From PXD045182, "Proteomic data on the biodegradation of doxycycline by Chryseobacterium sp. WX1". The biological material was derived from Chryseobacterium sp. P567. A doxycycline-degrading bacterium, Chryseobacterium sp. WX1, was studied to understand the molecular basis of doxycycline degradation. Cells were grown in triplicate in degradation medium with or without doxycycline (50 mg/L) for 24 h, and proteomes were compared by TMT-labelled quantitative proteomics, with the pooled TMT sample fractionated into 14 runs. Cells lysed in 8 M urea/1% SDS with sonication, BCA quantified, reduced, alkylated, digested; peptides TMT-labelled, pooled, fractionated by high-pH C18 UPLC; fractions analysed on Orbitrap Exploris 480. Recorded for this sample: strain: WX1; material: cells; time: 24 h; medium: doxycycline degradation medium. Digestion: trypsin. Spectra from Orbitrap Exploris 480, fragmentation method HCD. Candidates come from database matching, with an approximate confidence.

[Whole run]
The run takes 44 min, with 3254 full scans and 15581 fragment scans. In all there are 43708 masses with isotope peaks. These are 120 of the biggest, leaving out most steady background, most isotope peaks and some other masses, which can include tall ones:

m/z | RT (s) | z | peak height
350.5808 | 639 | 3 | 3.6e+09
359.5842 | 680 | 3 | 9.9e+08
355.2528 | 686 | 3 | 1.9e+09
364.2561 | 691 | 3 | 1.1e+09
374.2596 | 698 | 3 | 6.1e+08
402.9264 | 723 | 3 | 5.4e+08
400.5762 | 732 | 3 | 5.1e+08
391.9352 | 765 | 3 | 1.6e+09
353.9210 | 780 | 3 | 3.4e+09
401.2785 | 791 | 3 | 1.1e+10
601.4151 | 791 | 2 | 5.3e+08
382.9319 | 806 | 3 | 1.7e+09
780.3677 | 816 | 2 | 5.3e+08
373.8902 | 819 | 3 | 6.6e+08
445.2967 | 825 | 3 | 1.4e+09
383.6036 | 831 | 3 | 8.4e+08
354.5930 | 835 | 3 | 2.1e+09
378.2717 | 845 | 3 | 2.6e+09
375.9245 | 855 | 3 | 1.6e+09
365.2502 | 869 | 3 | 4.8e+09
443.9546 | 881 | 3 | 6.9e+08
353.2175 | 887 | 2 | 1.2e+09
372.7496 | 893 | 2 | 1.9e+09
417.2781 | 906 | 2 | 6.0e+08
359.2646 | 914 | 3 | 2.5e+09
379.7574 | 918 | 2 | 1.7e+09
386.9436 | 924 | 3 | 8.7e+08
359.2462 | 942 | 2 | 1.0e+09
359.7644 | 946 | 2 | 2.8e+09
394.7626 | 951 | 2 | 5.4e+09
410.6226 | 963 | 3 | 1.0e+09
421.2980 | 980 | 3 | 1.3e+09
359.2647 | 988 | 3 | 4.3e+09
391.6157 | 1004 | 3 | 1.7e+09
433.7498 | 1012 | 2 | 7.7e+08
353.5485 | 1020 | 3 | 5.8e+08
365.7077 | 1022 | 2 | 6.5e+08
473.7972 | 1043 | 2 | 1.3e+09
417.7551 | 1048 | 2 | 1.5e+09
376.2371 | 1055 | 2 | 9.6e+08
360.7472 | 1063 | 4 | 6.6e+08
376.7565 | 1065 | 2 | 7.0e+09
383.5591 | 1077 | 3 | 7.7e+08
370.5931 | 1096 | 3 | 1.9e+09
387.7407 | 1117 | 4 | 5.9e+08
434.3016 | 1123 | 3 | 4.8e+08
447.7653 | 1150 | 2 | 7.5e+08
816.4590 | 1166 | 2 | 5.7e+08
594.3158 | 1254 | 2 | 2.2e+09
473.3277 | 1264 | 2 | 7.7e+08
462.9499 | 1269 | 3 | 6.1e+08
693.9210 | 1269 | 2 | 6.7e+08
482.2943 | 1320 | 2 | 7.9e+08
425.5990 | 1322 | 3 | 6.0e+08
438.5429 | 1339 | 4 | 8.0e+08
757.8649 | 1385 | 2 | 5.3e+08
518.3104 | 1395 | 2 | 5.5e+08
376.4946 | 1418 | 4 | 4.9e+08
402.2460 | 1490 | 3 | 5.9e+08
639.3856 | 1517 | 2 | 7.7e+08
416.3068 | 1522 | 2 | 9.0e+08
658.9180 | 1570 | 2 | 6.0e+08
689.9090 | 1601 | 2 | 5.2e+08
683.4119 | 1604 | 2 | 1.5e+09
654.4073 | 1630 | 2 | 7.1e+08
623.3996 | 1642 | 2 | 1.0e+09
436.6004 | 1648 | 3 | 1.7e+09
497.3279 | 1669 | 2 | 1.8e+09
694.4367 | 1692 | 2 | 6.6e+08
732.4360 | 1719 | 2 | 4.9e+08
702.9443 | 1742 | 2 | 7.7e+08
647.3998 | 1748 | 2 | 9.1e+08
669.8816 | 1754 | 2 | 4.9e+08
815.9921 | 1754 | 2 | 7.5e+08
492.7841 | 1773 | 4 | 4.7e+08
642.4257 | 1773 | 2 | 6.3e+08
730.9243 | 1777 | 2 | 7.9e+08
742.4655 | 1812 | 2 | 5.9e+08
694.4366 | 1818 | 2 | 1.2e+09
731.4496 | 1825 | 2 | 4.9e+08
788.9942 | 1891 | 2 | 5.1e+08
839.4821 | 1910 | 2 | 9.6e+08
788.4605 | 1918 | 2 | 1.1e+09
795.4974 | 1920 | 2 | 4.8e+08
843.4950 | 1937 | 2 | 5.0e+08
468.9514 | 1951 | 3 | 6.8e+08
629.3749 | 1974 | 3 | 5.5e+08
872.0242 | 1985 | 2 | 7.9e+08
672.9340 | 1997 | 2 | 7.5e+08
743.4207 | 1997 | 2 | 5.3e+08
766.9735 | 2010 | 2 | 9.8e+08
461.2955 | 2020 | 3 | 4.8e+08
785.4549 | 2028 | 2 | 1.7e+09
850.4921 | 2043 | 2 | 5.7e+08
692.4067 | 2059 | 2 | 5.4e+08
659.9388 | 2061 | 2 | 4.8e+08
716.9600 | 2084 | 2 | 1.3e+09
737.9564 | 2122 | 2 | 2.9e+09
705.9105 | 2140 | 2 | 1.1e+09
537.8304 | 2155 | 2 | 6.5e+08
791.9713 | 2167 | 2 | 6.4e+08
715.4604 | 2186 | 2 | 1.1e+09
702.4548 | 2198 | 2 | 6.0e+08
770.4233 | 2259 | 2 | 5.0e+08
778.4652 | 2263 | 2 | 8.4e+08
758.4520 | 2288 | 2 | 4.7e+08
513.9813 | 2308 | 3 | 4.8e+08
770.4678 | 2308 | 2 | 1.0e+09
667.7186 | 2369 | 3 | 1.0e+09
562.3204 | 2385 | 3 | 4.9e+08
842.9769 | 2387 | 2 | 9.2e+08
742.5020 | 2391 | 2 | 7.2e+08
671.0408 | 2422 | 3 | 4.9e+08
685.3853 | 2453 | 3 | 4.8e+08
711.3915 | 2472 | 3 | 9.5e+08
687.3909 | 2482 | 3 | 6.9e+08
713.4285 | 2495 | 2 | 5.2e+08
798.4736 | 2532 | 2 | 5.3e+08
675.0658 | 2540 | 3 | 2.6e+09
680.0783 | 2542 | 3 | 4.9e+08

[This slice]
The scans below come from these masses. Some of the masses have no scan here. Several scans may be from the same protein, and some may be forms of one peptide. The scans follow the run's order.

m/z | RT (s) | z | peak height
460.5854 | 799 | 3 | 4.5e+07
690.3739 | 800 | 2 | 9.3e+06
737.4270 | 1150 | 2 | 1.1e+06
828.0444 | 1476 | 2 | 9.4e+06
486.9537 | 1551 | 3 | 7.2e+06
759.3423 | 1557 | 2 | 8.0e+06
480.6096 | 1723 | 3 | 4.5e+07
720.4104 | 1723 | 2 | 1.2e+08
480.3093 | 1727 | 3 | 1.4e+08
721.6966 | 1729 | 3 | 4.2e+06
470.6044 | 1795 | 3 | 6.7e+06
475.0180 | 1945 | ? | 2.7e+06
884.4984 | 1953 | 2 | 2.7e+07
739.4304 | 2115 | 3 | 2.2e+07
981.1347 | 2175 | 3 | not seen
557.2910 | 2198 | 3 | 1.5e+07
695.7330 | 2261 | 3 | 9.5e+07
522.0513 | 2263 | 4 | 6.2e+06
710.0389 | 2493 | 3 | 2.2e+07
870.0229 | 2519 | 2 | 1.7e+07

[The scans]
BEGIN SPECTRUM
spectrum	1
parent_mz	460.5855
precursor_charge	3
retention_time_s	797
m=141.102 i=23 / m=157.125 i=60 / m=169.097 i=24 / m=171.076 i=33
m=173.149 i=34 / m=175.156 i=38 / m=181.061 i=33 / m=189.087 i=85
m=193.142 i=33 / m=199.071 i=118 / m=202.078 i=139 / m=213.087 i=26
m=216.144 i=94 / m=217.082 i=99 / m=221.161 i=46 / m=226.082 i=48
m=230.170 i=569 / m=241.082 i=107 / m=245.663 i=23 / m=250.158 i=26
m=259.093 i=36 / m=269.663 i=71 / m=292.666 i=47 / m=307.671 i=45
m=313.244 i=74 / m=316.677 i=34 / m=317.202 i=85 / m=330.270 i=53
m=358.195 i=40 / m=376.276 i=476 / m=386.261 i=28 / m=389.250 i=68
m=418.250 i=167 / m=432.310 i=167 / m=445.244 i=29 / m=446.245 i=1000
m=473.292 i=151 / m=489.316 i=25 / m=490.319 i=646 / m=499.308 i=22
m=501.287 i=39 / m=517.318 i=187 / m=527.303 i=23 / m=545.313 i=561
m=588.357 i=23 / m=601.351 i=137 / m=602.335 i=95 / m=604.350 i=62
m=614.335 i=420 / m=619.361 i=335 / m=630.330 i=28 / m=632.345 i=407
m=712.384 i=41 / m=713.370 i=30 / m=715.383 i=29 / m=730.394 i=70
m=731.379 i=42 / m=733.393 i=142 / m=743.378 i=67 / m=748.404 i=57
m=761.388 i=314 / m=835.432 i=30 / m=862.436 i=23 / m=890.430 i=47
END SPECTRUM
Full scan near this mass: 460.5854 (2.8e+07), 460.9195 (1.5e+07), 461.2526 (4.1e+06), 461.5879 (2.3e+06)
Call: [+229.1629]-SEVSEENK[+229.1629]
P(correct): 98%
Lower-ranked matches: nothing close
Annotated peaks:
189.087,SE-CO internal
199.071,SE-H2O internal
217.082,SE internal
230.170,tag ion
241.082,EE-H2O internal
245.663,y2++
259.093,EE internal
317.202,b1
376.276,y1
418.250,a2
446.245,b2
473.292,y2-NH3
490.319,y2
517.318,a3
527.303,b3-H2O
545.313,b3
601.351,y3-H2O
602.335,y3-NH3
604.350,a4
614.335,b4-H2O
619.361,y3
632.345,b4
730.394,y4-H2O
731.379,y4-NH3
733.393,a5
743.378,b5-H2O
748.404,y4
761.388,b5
835.432,y5
862.436,a6
890.430,b6

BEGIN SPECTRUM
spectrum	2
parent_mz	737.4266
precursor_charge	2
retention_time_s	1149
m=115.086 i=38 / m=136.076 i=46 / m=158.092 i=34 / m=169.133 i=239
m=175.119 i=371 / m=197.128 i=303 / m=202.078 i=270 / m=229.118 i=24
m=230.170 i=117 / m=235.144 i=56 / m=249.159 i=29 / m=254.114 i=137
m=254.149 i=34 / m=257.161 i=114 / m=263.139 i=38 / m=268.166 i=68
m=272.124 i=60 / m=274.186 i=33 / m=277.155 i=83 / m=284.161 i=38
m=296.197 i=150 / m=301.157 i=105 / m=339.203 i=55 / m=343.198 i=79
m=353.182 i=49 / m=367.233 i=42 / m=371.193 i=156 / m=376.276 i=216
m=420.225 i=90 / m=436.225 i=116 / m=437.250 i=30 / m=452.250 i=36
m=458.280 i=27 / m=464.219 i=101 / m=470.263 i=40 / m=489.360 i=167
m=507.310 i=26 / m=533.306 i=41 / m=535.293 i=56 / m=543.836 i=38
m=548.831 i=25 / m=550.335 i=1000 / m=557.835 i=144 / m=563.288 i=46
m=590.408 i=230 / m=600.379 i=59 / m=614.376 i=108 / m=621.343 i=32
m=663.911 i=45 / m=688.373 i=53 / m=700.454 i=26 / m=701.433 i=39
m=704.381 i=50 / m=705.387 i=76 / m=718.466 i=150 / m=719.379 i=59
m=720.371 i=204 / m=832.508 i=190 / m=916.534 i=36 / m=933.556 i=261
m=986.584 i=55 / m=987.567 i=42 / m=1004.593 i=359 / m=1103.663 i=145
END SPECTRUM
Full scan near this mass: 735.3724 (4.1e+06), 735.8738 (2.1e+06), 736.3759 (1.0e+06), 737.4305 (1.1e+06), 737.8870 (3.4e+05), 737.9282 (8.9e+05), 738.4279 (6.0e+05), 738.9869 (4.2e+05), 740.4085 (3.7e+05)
Call: SSPVVATNQTLK[+229.1629]
P(correct): 99%
Lower-ranked matches: nothing close
Annotated peaks:
230.170,tag ion
254.114,b3-H2O
272.124,b3
284.161,SPV internal
296.197,PVV internal
343.198,a4
353.182,b4-H2O
367.233,PVVA internal
371.193,b4
376.276,y1
452.250,b5-H2O
458.280,y6-H2O++
470.263,b5
489.360,y2
590.408,y3
700.454,y4-H2O
701.433,y4-NH3
718.466,y4
832.508,y5
916.534,y6-NH3
933.556,y6
986.584,y7-H2O
987.567,y7-NH3
1004.593,y7
1103.663,y8

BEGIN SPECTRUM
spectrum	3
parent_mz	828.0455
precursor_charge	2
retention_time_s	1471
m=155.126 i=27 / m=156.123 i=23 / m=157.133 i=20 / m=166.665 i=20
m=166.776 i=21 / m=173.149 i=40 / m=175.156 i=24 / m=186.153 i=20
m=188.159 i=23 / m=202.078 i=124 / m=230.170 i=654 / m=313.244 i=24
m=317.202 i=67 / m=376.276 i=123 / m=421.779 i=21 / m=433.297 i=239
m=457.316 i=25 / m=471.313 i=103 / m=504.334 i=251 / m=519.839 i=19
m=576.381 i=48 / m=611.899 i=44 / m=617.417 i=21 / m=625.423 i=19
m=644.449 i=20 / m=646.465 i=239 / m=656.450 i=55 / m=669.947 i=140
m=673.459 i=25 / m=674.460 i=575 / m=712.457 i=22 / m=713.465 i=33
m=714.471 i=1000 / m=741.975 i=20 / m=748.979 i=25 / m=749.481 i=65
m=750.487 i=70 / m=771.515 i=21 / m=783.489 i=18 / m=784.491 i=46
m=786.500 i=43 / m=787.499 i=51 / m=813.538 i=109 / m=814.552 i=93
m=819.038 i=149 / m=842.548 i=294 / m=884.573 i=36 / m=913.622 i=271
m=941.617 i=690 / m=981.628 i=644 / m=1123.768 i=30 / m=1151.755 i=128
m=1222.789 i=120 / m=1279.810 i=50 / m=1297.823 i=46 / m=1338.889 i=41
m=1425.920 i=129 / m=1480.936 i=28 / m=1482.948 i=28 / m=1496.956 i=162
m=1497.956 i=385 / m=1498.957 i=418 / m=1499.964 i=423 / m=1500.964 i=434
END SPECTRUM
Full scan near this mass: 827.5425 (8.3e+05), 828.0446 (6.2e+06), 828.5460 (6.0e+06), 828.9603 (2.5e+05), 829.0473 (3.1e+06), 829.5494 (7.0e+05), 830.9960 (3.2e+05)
Call: [+229.1629]-SK[+229.1629]PAVPIAGK[+229.1629]
P(correct): 99%
Lower-ranked matches: nothing close
Annotated peaks:
230.170,tag ion
317.202,b1
376.276,y1
433.297,y2
471.313,b5++
504.334,y3
519.839,b6++
576.381,b7++
611.899,b8++
617.417,y4
625.423,K[+229.1629]PAV internal
646.465,a2
656.450,b2-H2O
669.947,y9++
674.460,b2
714.471,y5
771.515,b3
813.538,y6
814.552,a4
819.038,parent-H2O++
842.548,b4
884.573,y7
913.622,a5
941.617,b5
981.628,y8
1151.755,b7
1222.789,b8
1279.810,b9
1338.889,y9

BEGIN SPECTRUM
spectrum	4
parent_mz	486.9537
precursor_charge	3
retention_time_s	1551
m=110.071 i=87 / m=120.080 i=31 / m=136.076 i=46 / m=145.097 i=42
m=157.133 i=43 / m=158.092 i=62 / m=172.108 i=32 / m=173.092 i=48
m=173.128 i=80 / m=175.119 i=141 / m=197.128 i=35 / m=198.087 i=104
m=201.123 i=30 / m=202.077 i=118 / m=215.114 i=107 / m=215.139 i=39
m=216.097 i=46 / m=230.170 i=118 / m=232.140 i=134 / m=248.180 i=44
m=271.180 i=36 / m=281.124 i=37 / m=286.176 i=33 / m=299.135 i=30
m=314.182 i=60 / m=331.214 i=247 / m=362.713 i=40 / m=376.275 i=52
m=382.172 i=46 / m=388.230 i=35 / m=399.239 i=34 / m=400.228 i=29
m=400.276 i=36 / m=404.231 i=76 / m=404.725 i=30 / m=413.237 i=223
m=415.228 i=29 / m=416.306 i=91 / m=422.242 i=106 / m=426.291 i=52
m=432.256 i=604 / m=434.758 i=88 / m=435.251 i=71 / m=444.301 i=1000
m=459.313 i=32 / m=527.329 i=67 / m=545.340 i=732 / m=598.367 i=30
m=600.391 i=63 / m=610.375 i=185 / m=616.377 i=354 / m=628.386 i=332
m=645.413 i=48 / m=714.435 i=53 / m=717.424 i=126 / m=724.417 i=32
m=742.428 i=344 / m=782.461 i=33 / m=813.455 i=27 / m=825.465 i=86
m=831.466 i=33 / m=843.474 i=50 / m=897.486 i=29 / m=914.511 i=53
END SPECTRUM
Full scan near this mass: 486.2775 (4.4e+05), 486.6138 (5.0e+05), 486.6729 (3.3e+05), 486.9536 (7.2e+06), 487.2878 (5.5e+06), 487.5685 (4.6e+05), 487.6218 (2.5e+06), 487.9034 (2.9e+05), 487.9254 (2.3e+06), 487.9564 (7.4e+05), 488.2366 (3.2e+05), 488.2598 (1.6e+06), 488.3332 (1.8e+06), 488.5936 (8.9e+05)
Call: [+229.1629]-TLPSNTALTVGR
P(correct): 99%
Lower-ranked matches: nothing close
Annotated peaks:
145.097,TA-CO internal
158.092,y1-NH3
173.092,TA internal
173.128,TV-CO internal
175.119,y1
197.128,LT-H2O internal
198.087,NT-H2O internal
201.123,TV internal
215.114,y2-NH3
215.139,LT internal
216.097,NT internal
230.170,tag ion
232.140,y2
281.124,PSN-H2O internal
286.176,TAL internal
299.135,PSN internal
314.182,y3-NH3
331.214,b1
415.228,y4-NH3
416.306,a2
426.291,b2-H2O
432.256,y4
444.301,b2
527.329,y5-H2O
545.340,y5
598.367,y6-H2O
600.391,a4
610.375,b4-H2O
616.377,y6
628.386,b4
714.435,a5
717.424,y7
724.417,b5-H2O
742.428,b5
813.455,y8-H2O
825.465,b6-H2O
831.466,y8
843.474,b6
897.486,b7-NH3
914.511,b7

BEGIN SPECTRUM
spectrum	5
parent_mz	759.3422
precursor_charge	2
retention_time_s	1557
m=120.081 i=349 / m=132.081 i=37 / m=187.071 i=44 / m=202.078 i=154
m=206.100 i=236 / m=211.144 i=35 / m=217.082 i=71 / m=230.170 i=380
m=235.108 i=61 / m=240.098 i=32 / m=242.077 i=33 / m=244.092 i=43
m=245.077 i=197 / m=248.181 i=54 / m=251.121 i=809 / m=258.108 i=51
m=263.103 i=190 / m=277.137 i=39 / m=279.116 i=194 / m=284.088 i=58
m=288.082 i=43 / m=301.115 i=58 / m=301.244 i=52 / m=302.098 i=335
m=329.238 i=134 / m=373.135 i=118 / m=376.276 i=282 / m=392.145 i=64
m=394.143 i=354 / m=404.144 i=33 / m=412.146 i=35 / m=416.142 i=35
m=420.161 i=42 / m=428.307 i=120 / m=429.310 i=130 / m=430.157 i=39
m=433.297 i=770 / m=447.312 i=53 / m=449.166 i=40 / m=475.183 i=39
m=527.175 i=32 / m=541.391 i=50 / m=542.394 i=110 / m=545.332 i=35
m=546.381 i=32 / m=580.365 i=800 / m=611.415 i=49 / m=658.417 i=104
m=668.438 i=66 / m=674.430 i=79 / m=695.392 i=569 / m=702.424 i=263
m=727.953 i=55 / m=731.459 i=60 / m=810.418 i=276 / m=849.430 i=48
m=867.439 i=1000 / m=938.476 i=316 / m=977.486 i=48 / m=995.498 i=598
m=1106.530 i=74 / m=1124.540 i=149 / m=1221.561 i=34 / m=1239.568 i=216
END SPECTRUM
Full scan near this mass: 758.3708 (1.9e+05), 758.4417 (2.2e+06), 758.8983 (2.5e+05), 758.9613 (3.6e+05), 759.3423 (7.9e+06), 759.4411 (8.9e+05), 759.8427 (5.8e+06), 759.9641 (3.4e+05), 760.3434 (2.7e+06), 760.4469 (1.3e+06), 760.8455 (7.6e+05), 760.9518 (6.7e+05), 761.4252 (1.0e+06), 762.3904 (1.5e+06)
Call: MFDEGAGDDFGK[+229.1629]
P(correct): 99%
Lower-ranked matches: nothing close
Annotated peaks:
120.081,imm. F
187.071,EG internal
217.082,DE-CO internal
230.170,tag ion
235.108,FD-CO internal
240.098,EGA-H2O internal
244.092,AGD internal
245.077,DE internal
251.121,a2
258.108,EGA internal
263.103,FD internal
279.116,b2
284.088,DEG-H2O internal
288.082,GDD internal
301.115,GAGD internal
302.098,DEG internal
373.135,DEGA internal
376.276,y1
392.145,FDE internal
394.143,b3
433.297,y2
449.166,FDEG internal
580.365,y3
695.392,y4
810.418,y5
849.430,y6-H2O
867.439,y6
938.476,y7
977.486,y8-H2O
995.498,y8
1106.530,y9-H2O
1124.540,y9
1221.561,y10-H2O
1239.568,y10

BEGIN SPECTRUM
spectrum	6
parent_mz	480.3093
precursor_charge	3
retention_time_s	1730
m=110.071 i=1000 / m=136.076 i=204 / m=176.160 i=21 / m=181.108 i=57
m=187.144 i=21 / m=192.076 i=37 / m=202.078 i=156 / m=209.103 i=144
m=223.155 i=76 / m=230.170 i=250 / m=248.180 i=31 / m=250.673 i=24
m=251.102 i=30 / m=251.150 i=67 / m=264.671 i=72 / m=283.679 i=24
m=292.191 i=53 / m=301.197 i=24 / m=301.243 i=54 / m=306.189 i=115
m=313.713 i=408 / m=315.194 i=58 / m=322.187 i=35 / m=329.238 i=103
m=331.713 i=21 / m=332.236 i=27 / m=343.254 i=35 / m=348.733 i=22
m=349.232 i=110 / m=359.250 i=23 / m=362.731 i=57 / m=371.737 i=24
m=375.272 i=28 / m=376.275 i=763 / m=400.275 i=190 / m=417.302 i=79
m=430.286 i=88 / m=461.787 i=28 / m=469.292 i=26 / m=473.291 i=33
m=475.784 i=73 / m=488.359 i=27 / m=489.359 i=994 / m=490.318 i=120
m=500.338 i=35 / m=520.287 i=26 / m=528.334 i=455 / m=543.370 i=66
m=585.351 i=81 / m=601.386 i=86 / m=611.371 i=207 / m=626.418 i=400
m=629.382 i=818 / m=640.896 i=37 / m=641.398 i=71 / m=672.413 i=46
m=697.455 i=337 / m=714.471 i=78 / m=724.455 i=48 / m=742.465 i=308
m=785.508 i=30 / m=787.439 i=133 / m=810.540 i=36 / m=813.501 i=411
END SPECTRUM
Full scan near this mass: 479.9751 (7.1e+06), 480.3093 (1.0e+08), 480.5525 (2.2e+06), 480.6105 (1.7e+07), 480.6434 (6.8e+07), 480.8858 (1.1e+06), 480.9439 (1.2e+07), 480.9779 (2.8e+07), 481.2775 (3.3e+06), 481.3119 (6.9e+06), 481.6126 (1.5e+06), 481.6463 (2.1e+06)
Call: [+229.1629]-VAQTIAHLK[+229.1629]
P(correct): 99%
Lower-ranked matches: nothing close
Annotated peaks:
110.071,imm. H
181.108,AH-CO internal
209.103,AH internal
223.155,HL-CO internal
230.170,tag ion
251.150,HL internal
301.243,a1
313.713,y3++
322.187,IAH internal
329.238,b1
349.232,y4++
359.250,y1-NH3
376.275,y1
400.275,b2
475.784,b7++
489.359,y2
500.338,a3
528.334,b3
601.386,a4
611.371,b4-H2O
626.418,y3
629.382,b4
697.455,y4
714.471,a5
724.455,b5-H2O
742.465,b5
785.508,a6
810.540,y5
813.501,b6

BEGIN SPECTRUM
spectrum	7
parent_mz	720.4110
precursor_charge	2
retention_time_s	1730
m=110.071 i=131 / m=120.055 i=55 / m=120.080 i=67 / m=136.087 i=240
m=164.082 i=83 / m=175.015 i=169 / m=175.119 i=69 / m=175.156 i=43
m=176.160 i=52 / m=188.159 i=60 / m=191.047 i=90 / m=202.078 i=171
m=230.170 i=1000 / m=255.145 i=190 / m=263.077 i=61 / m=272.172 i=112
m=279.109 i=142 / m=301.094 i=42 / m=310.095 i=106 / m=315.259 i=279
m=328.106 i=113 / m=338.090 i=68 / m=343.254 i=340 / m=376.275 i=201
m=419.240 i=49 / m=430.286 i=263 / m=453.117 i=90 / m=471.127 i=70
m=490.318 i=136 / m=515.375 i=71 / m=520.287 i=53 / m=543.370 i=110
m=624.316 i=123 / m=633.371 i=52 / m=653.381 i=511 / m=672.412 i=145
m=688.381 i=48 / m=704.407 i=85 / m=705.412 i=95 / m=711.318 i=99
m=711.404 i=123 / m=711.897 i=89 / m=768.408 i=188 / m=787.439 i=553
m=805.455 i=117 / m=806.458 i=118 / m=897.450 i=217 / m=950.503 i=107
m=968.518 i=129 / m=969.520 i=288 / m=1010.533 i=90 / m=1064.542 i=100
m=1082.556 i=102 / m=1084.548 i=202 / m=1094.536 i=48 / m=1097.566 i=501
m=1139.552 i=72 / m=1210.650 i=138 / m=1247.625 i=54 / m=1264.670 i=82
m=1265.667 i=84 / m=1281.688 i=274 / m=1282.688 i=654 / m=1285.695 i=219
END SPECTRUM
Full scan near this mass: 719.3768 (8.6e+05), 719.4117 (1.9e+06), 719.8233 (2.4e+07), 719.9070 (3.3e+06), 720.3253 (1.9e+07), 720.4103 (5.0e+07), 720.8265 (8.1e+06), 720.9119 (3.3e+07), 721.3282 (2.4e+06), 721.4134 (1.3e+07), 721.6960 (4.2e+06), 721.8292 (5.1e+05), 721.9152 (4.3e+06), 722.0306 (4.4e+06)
Call: [+229.1629]-ISIEDYNK[+229.1629]
P(correct): 99%
Lower-ranked matches: nothing close
Annotated peaks:
230.170,tag ion
315.259,a1
343.254,b1
376.275,y1
430.286,b2
490.318,y2
515.375,a3
543.370,b3
653.381,y3
672.412,b4
711.404,parent-H2O++
711.897,parent-NH3++
768.408,y4
787.439,b5
897.450,y5
950.503,b6
1010.533,y6
1064.542,b7
1097.566,y7

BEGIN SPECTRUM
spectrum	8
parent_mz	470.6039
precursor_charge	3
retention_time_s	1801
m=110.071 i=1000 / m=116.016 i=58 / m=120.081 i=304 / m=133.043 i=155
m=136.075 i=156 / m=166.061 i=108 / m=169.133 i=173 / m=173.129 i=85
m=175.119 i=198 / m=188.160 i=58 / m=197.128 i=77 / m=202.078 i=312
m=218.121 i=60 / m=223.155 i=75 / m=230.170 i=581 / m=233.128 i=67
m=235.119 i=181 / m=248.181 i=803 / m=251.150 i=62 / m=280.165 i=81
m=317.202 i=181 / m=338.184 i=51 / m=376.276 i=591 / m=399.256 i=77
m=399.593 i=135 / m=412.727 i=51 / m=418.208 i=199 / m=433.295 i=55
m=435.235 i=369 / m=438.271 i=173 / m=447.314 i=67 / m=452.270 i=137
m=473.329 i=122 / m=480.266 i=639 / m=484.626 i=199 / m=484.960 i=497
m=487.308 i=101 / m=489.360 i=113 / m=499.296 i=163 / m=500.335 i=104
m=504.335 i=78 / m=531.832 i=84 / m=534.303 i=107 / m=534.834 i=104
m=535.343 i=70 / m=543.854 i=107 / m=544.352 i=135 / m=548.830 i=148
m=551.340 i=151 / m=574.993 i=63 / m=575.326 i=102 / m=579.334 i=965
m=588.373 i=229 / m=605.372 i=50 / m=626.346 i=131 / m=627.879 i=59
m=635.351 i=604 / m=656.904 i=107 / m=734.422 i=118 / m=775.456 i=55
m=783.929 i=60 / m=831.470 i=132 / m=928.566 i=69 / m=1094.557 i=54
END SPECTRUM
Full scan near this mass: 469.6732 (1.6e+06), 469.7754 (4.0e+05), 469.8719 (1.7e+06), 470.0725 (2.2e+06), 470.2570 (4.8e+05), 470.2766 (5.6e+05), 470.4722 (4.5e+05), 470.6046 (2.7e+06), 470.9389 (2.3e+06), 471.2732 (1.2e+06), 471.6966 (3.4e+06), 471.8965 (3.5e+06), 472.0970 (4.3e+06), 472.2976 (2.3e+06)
Call: [+229.1629]-SYVPVTVPYR
P(correct): 99%
Lower-ranked matches: nothing close
Annotated peaks:
136.075,imm. Y
175.119,y1
218.121,y3++
230.170,tag ion
317.202,b1
338.184,y2
418.208,y3-NH3
435.235,y3
452.270,a2
480.266,b2
534.303,y4
551.340,a3
579.334,b3
635.351,y5
734.422,y6
775.456,b5
831.470,y7

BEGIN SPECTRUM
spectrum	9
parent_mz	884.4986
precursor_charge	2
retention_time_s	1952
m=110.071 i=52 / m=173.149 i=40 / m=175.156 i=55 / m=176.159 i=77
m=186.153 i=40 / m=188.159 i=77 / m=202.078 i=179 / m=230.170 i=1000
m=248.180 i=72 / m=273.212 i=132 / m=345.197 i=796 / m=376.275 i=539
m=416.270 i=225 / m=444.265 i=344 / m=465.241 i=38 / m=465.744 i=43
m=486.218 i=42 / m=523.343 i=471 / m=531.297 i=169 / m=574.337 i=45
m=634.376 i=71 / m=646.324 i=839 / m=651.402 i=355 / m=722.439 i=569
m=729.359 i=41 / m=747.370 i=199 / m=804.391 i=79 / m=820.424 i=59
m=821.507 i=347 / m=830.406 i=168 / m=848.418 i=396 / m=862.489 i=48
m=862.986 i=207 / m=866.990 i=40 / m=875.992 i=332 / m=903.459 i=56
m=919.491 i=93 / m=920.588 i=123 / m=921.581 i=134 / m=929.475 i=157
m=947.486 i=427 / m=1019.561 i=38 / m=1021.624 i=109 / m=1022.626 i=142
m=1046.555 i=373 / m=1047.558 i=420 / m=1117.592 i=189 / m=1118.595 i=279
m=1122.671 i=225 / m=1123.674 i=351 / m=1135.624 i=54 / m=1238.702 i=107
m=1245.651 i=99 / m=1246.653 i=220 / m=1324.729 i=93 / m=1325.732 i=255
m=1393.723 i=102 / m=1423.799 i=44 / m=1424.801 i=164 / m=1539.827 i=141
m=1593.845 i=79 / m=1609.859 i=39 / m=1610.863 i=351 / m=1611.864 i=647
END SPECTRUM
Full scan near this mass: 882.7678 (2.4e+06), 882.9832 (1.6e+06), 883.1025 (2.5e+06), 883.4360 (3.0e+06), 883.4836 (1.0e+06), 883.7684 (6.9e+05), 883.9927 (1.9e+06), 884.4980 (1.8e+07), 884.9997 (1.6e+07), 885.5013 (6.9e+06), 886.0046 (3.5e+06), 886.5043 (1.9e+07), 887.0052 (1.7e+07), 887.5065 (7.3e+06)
Call: [+229.1629]-DVSDTTVVAQFK[+229.1629]
P(correct): 99%
Lower-ranked matches: nothing close
Annotated peaks:
230.170,tag ion
345.197,b1
376.275,y1
416.270,a2
444.265,b2
523.343,y2
531.297,b3
634.376,y3-NH3
646.324,b4
651.402,y3
722.439,y4
729.359,b5-H2O
747.370,b5
820.424,a6
821.507,y5
830.406,b6-H2O
848.418,b6
875.992,parent-NH3++
919.491,a7
929.475,b7-H2O
947.486,b7
1021.624,y7
1046.555,b8
1047.558,b8 isotope
1117.592,b9
1122.671,y8
1245.651,b10
1324.729,y10
1423.799,y11

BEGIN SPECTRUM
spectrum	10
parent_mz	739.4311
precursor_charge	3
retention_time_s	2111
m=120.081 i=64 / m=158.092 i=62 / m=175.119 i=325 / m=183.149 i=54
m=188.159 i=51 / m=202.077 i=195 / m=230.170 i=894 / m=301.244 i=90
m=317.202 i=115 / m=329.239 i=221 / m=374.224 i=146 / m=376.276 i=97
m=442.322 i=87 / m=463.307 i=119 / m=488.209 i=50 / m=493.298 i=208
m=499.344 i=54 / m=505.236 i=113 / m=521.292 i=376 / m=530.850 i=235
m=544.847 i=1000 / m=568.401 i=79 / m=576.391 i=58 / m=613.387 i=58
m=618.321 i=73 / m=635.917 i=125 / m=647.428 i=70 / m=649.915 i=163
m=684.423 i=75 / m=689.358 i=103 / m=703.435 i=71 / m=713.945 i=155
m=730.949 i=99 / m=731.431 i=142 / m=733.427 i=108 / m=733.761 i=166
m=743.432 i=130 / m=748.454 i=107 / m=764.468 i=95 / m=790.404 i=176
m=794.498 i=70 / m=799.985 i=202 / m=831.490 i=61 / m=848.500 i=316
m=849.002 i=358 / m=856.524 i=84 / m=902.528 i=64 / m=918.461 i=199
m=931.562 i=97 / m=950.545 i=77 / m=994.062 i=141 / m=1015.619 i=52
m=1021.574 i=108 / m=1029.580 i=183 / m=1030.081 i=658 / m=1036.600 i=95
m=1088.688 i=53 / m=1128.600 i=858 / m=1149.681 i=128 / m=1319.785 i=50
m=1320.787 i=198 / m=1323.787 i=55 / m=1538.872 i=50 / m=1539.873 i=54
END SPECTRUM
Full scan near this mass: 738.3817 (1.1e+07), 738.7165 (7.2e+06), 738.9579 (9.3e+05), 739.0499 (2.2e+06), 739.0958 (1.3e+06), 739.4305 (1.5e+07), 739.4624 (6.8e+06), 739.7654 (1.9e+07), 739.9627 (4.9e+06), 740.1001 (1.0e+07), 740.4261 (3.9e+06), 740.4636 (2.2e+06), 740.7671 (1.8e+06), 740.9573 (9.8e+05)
Call: [+229.1629]-SGFPLK[+229.1629]PIQTAISGGER
P(correct): 99%
Lower-ranked matches: nothing close
Annotated peaks:
120.081,imm. F
158.092,y1-NH3
175.119,y1
230.170,tag ion
317.202,b1
374.224,b2
488.209,y5-NH3
493.298,a3
505.236,y5
521.292,b3
544.847,b6++
568.401,PLK[+229.1629] internal
618.321,y6
649.915,b8++
689.358,y7
703.435,a5
713.945,b9++
731.431,b5
733.427,parent-H2O+++
733.761,parent-NH3+++
743.432,y12++
764.468,b10++
790.404,y8
799.985,b11++
848.500,y14++
849.002,y14++ isotope
856.524,b12++
918.461,y9
950.545,y16++
1088.688,b6
1128.600,y11

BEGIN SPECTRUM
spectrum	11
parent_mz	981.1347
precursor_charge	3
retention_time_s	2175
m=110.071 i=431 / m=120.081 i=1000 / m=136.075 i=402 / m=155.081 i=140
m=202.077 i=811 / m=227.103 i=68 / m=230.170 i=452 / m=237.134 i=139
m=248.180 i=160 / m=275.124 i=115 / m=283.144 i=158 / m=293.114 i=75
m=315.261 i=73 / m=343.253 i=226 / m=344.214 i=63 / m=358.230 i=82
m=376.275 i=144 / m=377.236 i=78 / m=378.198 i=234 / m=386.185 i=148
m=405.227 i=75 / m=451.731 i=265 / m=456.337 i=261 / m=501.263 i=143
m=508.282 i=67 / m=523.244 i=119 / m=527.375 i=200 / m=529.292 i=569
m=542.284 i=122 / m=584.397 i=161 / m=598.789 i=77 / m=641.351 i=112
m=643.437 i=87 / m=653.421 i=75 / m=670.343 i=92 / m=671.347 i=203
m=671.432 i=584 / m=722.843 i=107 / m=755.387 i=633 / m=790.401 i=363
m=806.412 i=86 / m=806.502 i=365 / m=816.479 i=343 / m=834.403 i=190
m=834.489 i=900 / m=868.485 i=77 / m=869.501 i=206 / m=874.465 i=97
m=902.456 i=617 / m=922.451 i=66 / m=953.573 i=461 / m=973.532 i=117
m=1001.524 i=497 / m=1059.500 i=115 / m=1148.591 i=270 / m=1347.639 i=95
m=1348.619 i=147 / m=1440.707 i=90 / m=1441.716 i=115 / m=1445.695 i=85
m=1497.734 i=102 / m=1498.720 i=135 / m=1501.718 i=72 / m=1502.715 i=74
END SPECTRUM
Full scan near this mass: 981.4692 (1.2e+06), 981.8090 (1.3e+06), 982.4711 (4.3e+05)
Call: [+229.1629]-QGNPEFVFYEGPPSANGMPGIHHVM
P(correct): 99%
Lower-ranked matches: nothing close
Annotated peaks:
110.071,imm. H
120.081,imm. F
136.075,imm. Y
230.170,tag ion
358.230,b1
386.185,y3
405.227,PGIH internal
523.244,y4
529.292,b3
542.284,PGIHH internal
641.351,PGIHHV internal
722.843,y14++
755.387,b5
790.401,y7
874.465,a6
902.456,b6
973.532,a7
1001.524,b7
1148.591,b8
1347.639,y13
1440.707,b10
1441.716,b10 isotope

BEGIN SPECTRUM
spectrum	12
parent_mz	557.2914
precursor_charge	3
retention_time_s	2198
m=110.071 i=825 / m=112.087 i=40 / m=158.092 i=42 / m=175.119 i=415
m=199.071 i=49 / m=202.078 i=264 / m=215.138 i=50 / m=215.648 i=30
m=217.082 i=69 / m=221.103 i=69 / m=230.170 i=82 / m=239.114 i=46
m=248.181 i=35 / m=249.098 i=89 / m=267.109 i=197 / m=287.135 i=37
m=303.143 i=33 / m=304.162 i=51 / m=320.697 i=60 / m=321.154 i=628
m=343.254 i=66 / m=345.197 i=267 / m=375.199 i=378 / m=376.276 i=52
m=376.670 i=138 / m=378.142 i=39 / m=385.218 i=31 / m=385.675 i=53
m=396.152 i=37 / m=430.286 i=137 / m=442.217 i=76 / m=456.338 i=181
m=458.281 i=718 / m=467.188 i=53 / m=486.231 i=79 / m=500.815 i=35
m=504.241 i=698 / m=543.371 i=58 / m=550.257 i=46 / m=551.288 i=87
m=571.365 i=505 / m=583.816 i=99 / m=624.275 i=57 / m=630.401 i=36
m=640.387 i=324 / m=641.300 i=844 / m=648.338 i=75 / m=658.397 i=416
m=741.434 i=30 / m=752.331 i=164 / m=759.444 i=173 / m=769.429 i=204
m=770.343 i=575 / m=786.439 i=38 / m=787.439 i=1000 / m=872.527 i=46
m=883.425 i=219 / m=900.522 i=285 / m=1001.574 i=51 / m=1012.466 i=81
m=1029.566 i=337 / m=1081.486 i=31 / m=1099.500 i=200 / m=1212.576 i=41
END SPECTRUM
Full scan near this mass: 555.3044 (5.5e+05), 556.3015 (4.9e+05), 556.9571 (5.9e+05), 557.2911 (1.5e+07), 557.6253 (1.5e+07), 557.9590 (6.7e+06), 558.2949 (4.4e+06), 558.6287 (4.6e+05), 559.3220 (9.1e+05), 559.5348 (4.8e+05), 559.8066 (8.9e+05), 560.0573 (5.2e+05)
Call: [+229.1629]-DIISELEHEAER
P(correct): 99%
Lower-ranked matches: nothing close
Annotated peaks:
110.071,imm. H
112.087,imm. R-NH3
158.092,y1-NH3
175.119,y1
199.071,SE-H2O internal
217.082,SE internal
230.170,tag ion
239.114,EH-CO internal
249.098,EH-H2O internal
267.109,EH internal
287.135,y2-NH3
304.162,y2
321.154,y5++
345.197,b1
375.199,y3
376.670,y6-H2O++
378.142,EHE-H2O internal
385.675,y6++
396.152,EHE internal
430.286,a2
442.217,y7++
458.281,b2
467.188,EHEA internal
486.231,y4-H2O
504.241,y4
543.371,a3
550.257,y9++
551.288,parent-H2O+++
571.365,b3
583.816,b8++
624.275,y5-NH3
630.401,a4
640.387,b4-H2O
641.300,y5
648.338,b9++
658.397,b4
752.331,y6-H2O
759.444,a5
769.429,b5-H2O
770.343,y6
787.439,b5
872.527,a6
883.425,y7
900.522,b6
1001.574,a7
1012.466,y8
1029.566,b7
1081.486,y9-H2O
1099.500,y9
1212.576,y10

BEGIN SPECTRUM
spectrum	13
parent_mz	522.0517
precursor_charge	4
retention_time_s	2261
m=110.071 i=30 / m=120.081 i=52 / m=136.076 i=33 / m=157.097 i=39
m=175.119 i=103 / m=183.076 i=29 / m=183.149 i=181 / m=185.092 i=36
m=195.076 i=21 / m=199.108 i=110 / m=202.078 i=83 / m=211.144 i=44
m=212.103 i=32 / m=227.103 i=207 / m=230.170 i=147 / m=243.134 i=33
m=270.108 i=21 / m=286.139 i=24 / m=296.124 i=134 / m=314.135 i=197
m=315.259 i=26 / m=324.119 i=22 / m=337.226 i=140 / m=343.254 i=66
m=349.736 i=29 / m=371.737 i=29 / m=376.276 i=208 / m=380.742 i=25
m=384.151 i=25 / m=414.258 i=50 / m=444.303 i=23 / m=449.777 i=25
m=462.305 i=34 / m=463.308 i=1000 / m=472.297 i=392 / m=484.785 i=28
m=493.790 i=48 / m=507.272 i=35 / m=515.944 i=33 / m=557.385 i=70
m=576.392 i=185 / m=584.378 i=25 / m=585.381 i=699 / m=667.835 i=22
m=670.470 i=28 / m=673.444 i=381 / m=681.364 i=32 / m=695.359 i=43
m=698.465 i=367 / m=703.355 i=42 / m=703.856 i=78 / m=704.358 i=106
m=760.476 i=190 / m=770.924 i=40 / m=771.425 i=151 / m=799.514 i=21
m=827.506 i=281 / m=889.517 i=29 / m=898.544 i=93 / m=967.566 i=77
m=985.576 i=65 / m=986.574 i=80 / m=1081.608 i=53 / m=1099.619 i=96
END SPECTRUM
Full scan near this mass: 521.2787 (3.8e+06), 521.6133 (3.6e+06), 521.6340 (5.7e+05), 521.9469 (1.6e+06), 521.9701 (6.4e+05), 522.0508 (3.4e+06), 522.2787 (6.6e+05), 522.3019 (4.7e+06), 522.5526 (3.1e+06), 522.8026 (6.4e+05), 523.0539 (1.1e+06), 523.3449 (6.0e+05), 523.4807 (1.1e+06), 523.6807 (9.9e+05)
Call: [+229.1629]-IELLEASNPESPISK[+229.1629]
P(correct): 99%
Lower-ranked matches: nothing close
Annotated peaks:
157.097,SP-CO internal
183.149,PI-CO internal
185.092,SP internal
199.108,PE-CO internal
211.144,PI internal
212.103,NP internal
227.103,PE internal
230.170,tag ion
243.134,EL internal
296.124,PES-H2O internal
314.135,PES internal
315.259,a1
337.226,y4++
343.254,b1
371.737,y5-H2O++
376.276,y1
380.742,y5++
444.303,a2
463.308,y2
472.297,b2
484.785,y7-H2O++
493.790,y7++
557.385,a3
576.392,y3
585.381,b3
670.470,a4
673.444,y4
698.465,b4
760.476,y5
799.514,a5
827.506,b5
889.517,y6
898.544,b6
967.566,b7-H2O
985.576,b7
986.574,y7
1081.608,b8-H2O
1099.619,b8

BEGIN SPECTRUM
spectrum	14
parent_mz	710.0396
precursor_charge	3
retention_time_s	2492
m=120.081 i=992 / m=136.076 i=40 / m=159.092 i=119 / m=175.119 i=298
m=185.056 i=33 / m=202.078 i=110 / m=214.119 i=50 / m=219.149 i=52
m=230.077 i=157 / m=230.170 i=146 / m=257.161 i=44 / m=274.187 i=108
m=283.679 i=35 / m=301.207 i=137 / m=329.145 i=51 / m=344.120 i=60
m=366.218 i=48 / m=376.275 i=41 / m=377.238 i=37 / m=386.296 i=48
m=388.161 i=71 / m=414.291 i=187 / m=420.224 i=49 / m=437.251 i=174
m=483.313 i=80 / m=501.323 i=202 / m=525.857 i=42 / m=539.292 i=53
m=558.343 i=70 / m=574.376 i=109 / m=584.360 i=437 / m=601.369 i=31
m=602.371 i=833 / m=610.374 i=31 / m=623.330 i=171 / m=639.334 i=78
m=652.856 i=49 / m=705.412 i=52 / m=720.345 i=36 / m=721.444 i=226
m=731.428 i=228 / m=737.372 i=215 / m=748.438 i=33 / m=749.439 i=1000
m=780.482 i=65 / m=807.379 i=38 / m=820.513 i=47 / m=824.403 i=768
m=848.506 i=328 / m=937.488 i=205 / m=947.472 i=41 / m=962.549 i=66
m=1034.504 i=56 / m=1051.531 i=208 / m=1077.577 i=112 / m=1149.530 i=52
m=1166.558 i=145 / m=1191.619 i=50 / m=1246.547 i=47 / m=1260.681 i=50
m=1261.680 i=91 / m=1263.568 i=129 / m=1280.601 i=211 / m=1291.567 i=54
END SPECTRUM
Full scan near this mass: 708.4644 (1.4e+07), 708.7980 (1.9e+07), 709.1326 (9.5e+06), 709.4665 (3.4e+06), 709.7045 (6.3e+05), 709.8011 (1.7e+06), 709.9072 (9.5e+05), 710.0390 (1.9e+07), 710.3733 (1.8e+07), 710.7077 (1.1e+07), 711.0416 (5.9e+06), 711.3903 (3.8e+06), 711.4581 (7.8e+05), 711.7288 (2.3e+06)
Call: [+229.1629]-AISTFVNDNLSNWYVR
P(correct): 99%
Lower-ranked matches: nothing close
Annotated peaks:
120.081,imm. F
136.076,imm. Y
159.092,imm. W
175.119,y1
214.119,VN internal
230.077,ND internal
230.170,tag ion
257.161,y2-NH3
274.187,y2
301.207,b1
329.145,VND internal
344.120,NDN internal
386.296,a2
388.161,SNW internal
414.291,b2
420.224,y3-NH3
437.251,y3
483.313,b3-H2O
501.323,b3
574.376,a4
584.360,b4-H2O
602.371,b4
623.330,y4
720.345,y5-NH3
721.444,a5
731.428,b5-H2O
737.372,y5
749.439,b5
807.379,y6-NH3
820.513,a6
824.403,y6
848.506,b6
937.488,y7
962.549,b7
1034.504,y8-NH3
1051.531,y8
1077.577,b8
1149.530,y9-NH3
1166.558,y9
1191.619,b9
1263.568,y10-NH3
1280.601,y10

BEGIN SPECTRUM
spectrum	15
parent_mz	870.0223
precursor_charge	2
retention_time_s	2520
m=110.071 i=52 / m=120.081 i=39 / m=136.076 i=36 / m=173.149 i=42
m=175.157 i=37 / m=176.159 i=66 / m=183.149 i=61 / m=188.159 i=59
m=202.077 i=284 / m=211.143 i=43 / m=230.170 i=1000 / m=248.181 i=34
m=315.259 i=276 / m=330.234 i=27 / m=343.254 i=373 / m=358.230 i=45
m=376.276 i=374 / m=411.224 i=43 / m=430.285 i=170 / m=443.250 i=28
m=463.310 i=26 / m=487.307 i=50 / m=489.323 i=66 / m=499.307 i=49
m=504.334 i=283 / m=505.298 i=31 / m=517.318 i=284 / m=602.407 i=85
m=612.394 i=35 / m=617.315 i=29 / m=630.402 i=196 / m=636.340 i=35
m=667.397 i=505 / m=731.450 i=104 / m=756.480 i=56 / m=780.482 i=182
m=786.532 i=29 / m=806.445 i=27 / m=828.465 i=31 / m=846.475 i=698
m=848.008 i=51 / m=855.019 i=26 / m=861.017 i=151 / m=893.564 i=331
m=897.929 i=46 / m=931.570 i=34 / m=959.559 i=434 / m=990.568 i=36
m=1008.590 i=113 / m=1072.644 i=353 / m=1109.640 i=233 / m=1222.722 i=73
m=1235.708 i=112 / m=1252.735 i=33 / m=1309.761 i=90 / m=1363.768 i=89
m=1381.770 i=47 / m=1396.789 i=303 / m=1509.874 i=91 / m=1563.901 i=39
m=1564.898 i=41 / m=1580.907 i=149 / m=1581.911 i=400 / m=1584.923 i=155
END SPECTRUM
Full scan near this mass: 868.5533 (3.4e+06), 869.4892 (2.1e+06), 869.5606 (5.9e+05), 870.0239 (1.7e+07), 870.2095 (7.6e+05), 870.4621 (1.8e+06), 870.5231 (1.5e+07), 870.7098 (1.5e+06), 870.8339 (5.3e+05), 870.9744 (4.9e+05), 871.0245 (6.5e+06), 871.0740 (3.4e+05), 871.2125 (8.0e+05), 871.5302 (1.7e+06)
Call: [+229.1629]-ISSITDLIYQK[+229.1629]
P(correct): 99%
Lower-ranked matches: nothing close
Annotated peaks:
136.076,imm. Y
230.170,tag ion
315.259,a1
343.254,b1
376.276,y1
430.285,b2
443.250,ITDL internal
487.307,y2-NH3
489.323,a3
499.307,b3-H2O
504.334,y2
517.318,b3
602.407,a4
612.394,b4-H2O
630.402,b4
667.397,y3
731.450,b5
780.482,y4
828.465,b6-H2O
846.475,b6
861.017,parent-H2O++
893.564,y5
931.570,a7
959.559,b7
1008.590,y6
1072.644,b8
1109.640,y7
1222.722,y8
1235.708,b9
1309.761,y9
1363.768,b10
1396.789,y10

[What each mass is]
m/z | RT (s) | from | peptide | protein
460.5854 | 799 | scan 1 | [+229.1629]-SEVSEENK[+229.1629] | Glucose-1-phosphate adenylyltransferase (A0A411DL60)
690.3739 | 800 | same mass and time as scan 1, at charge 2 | [+229.1629]-SEVSEENK[+229.1629] | Glucose-1-phosphate adenylyltransferase (A0A411DL60)
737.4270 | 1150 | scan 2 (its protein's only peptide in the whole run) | SSPVVATNQTLK[+229.1629] | Protein BatD (A0A411DIZ1) (rests on one peptide)
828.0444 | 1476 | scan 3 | [+229.1629]-SK[+229.1629]PAVPIAGK[+229.1629] | Glucose-1-phosphate adenylyltransferase (A0A411DL60)
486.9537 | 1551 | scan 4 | [+229.1629]-TLPSNTALTVGR | ileS
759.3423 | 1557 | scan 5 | MFDEGAGDDFGK[+229.1629] | Glucose-1-phosphate adenylyltransferase (A0A411DL60)
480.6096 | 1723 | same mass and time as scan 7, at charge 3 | [+229.1629]-ISIEDYNK[+229.1629] | ileS
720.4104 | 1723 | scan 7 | [+229.1629]-ISIEDYNK[+229.1629] | ileS
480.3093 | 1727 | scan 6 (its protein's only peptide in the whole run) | [+229.1629]-VAQTIAHLK[+229.1629] | YchF/TatD family DNA exonuclease (A0A411DPN8) (rests on one peptide)
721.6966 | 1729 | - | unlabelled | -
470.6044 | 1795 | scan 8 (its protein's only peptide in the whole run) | [+229.1629]-SYVPVTVPYR | T9SS type A sorting domain-containing protein (A0A411DQ80) (rests on one peptide)
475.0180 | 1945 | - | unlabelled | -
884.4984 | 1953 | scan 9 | [+229.1629]-DVSDTTVVAQFK[+229.1629] | ileS
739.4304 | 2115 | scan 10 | [+229.1629]-SGFPLK[+229.1629]PIQTAISGGER | DNA repair protein RecN (A0A411DP55)
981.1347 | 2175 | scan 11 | [+229.1629]-QGNPEFVFYEGPPSANGMPGIHHVM | ileS
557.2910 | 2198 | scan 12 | [+229.1629]-DIISELEHEAER | DNA repair protein RecN (A0A411DP55)
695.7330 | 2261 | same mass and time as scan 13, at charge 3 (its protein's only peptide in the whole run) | [+229.1629]-IELLEASNPESPISK[+229.1629] | mce (rests on one peptide)
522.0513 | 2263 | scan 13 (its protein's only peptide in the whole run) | [+229.1629]-IELLEASNPESPISK[+229.1629] | mce (rests on one peptide)
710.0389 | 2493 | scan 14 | [+229.1629]-AISTFVNDNLSNWYVR | a variant or close relative of ileS
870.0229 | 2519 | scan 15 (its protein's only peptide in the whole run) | [+229.1629]-ISSITDLIYQK[+229.1629] | DUF1599 domain-containing protein (A0AAD1DY31) (rests on one peptide)

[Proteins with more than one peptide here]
- Scans 1, 3 and 5: 3 peptides of Glucose-1-phosphate adenylyltransferase (EU348_07535, A0A411DL60, Chryseobacterium indologenes). These scans cover residues 26-35, 190-197 and 220-231 of its 422 residues.
- Scans 4, 7, 9, 11 and 14: 5 peptides of Isoleucine--tRNA ligase (ileS, A0A411DNW4, Chryseobacterium indologenes) or of its close relatives.
- Scans 10 and 12: 2 peptides of DNA repair protein RecN (EU348_13570, A0A411DP55, Chryseobacterium indologenes). These scans cover residues 276-287 and 417-433 of its 549 residues.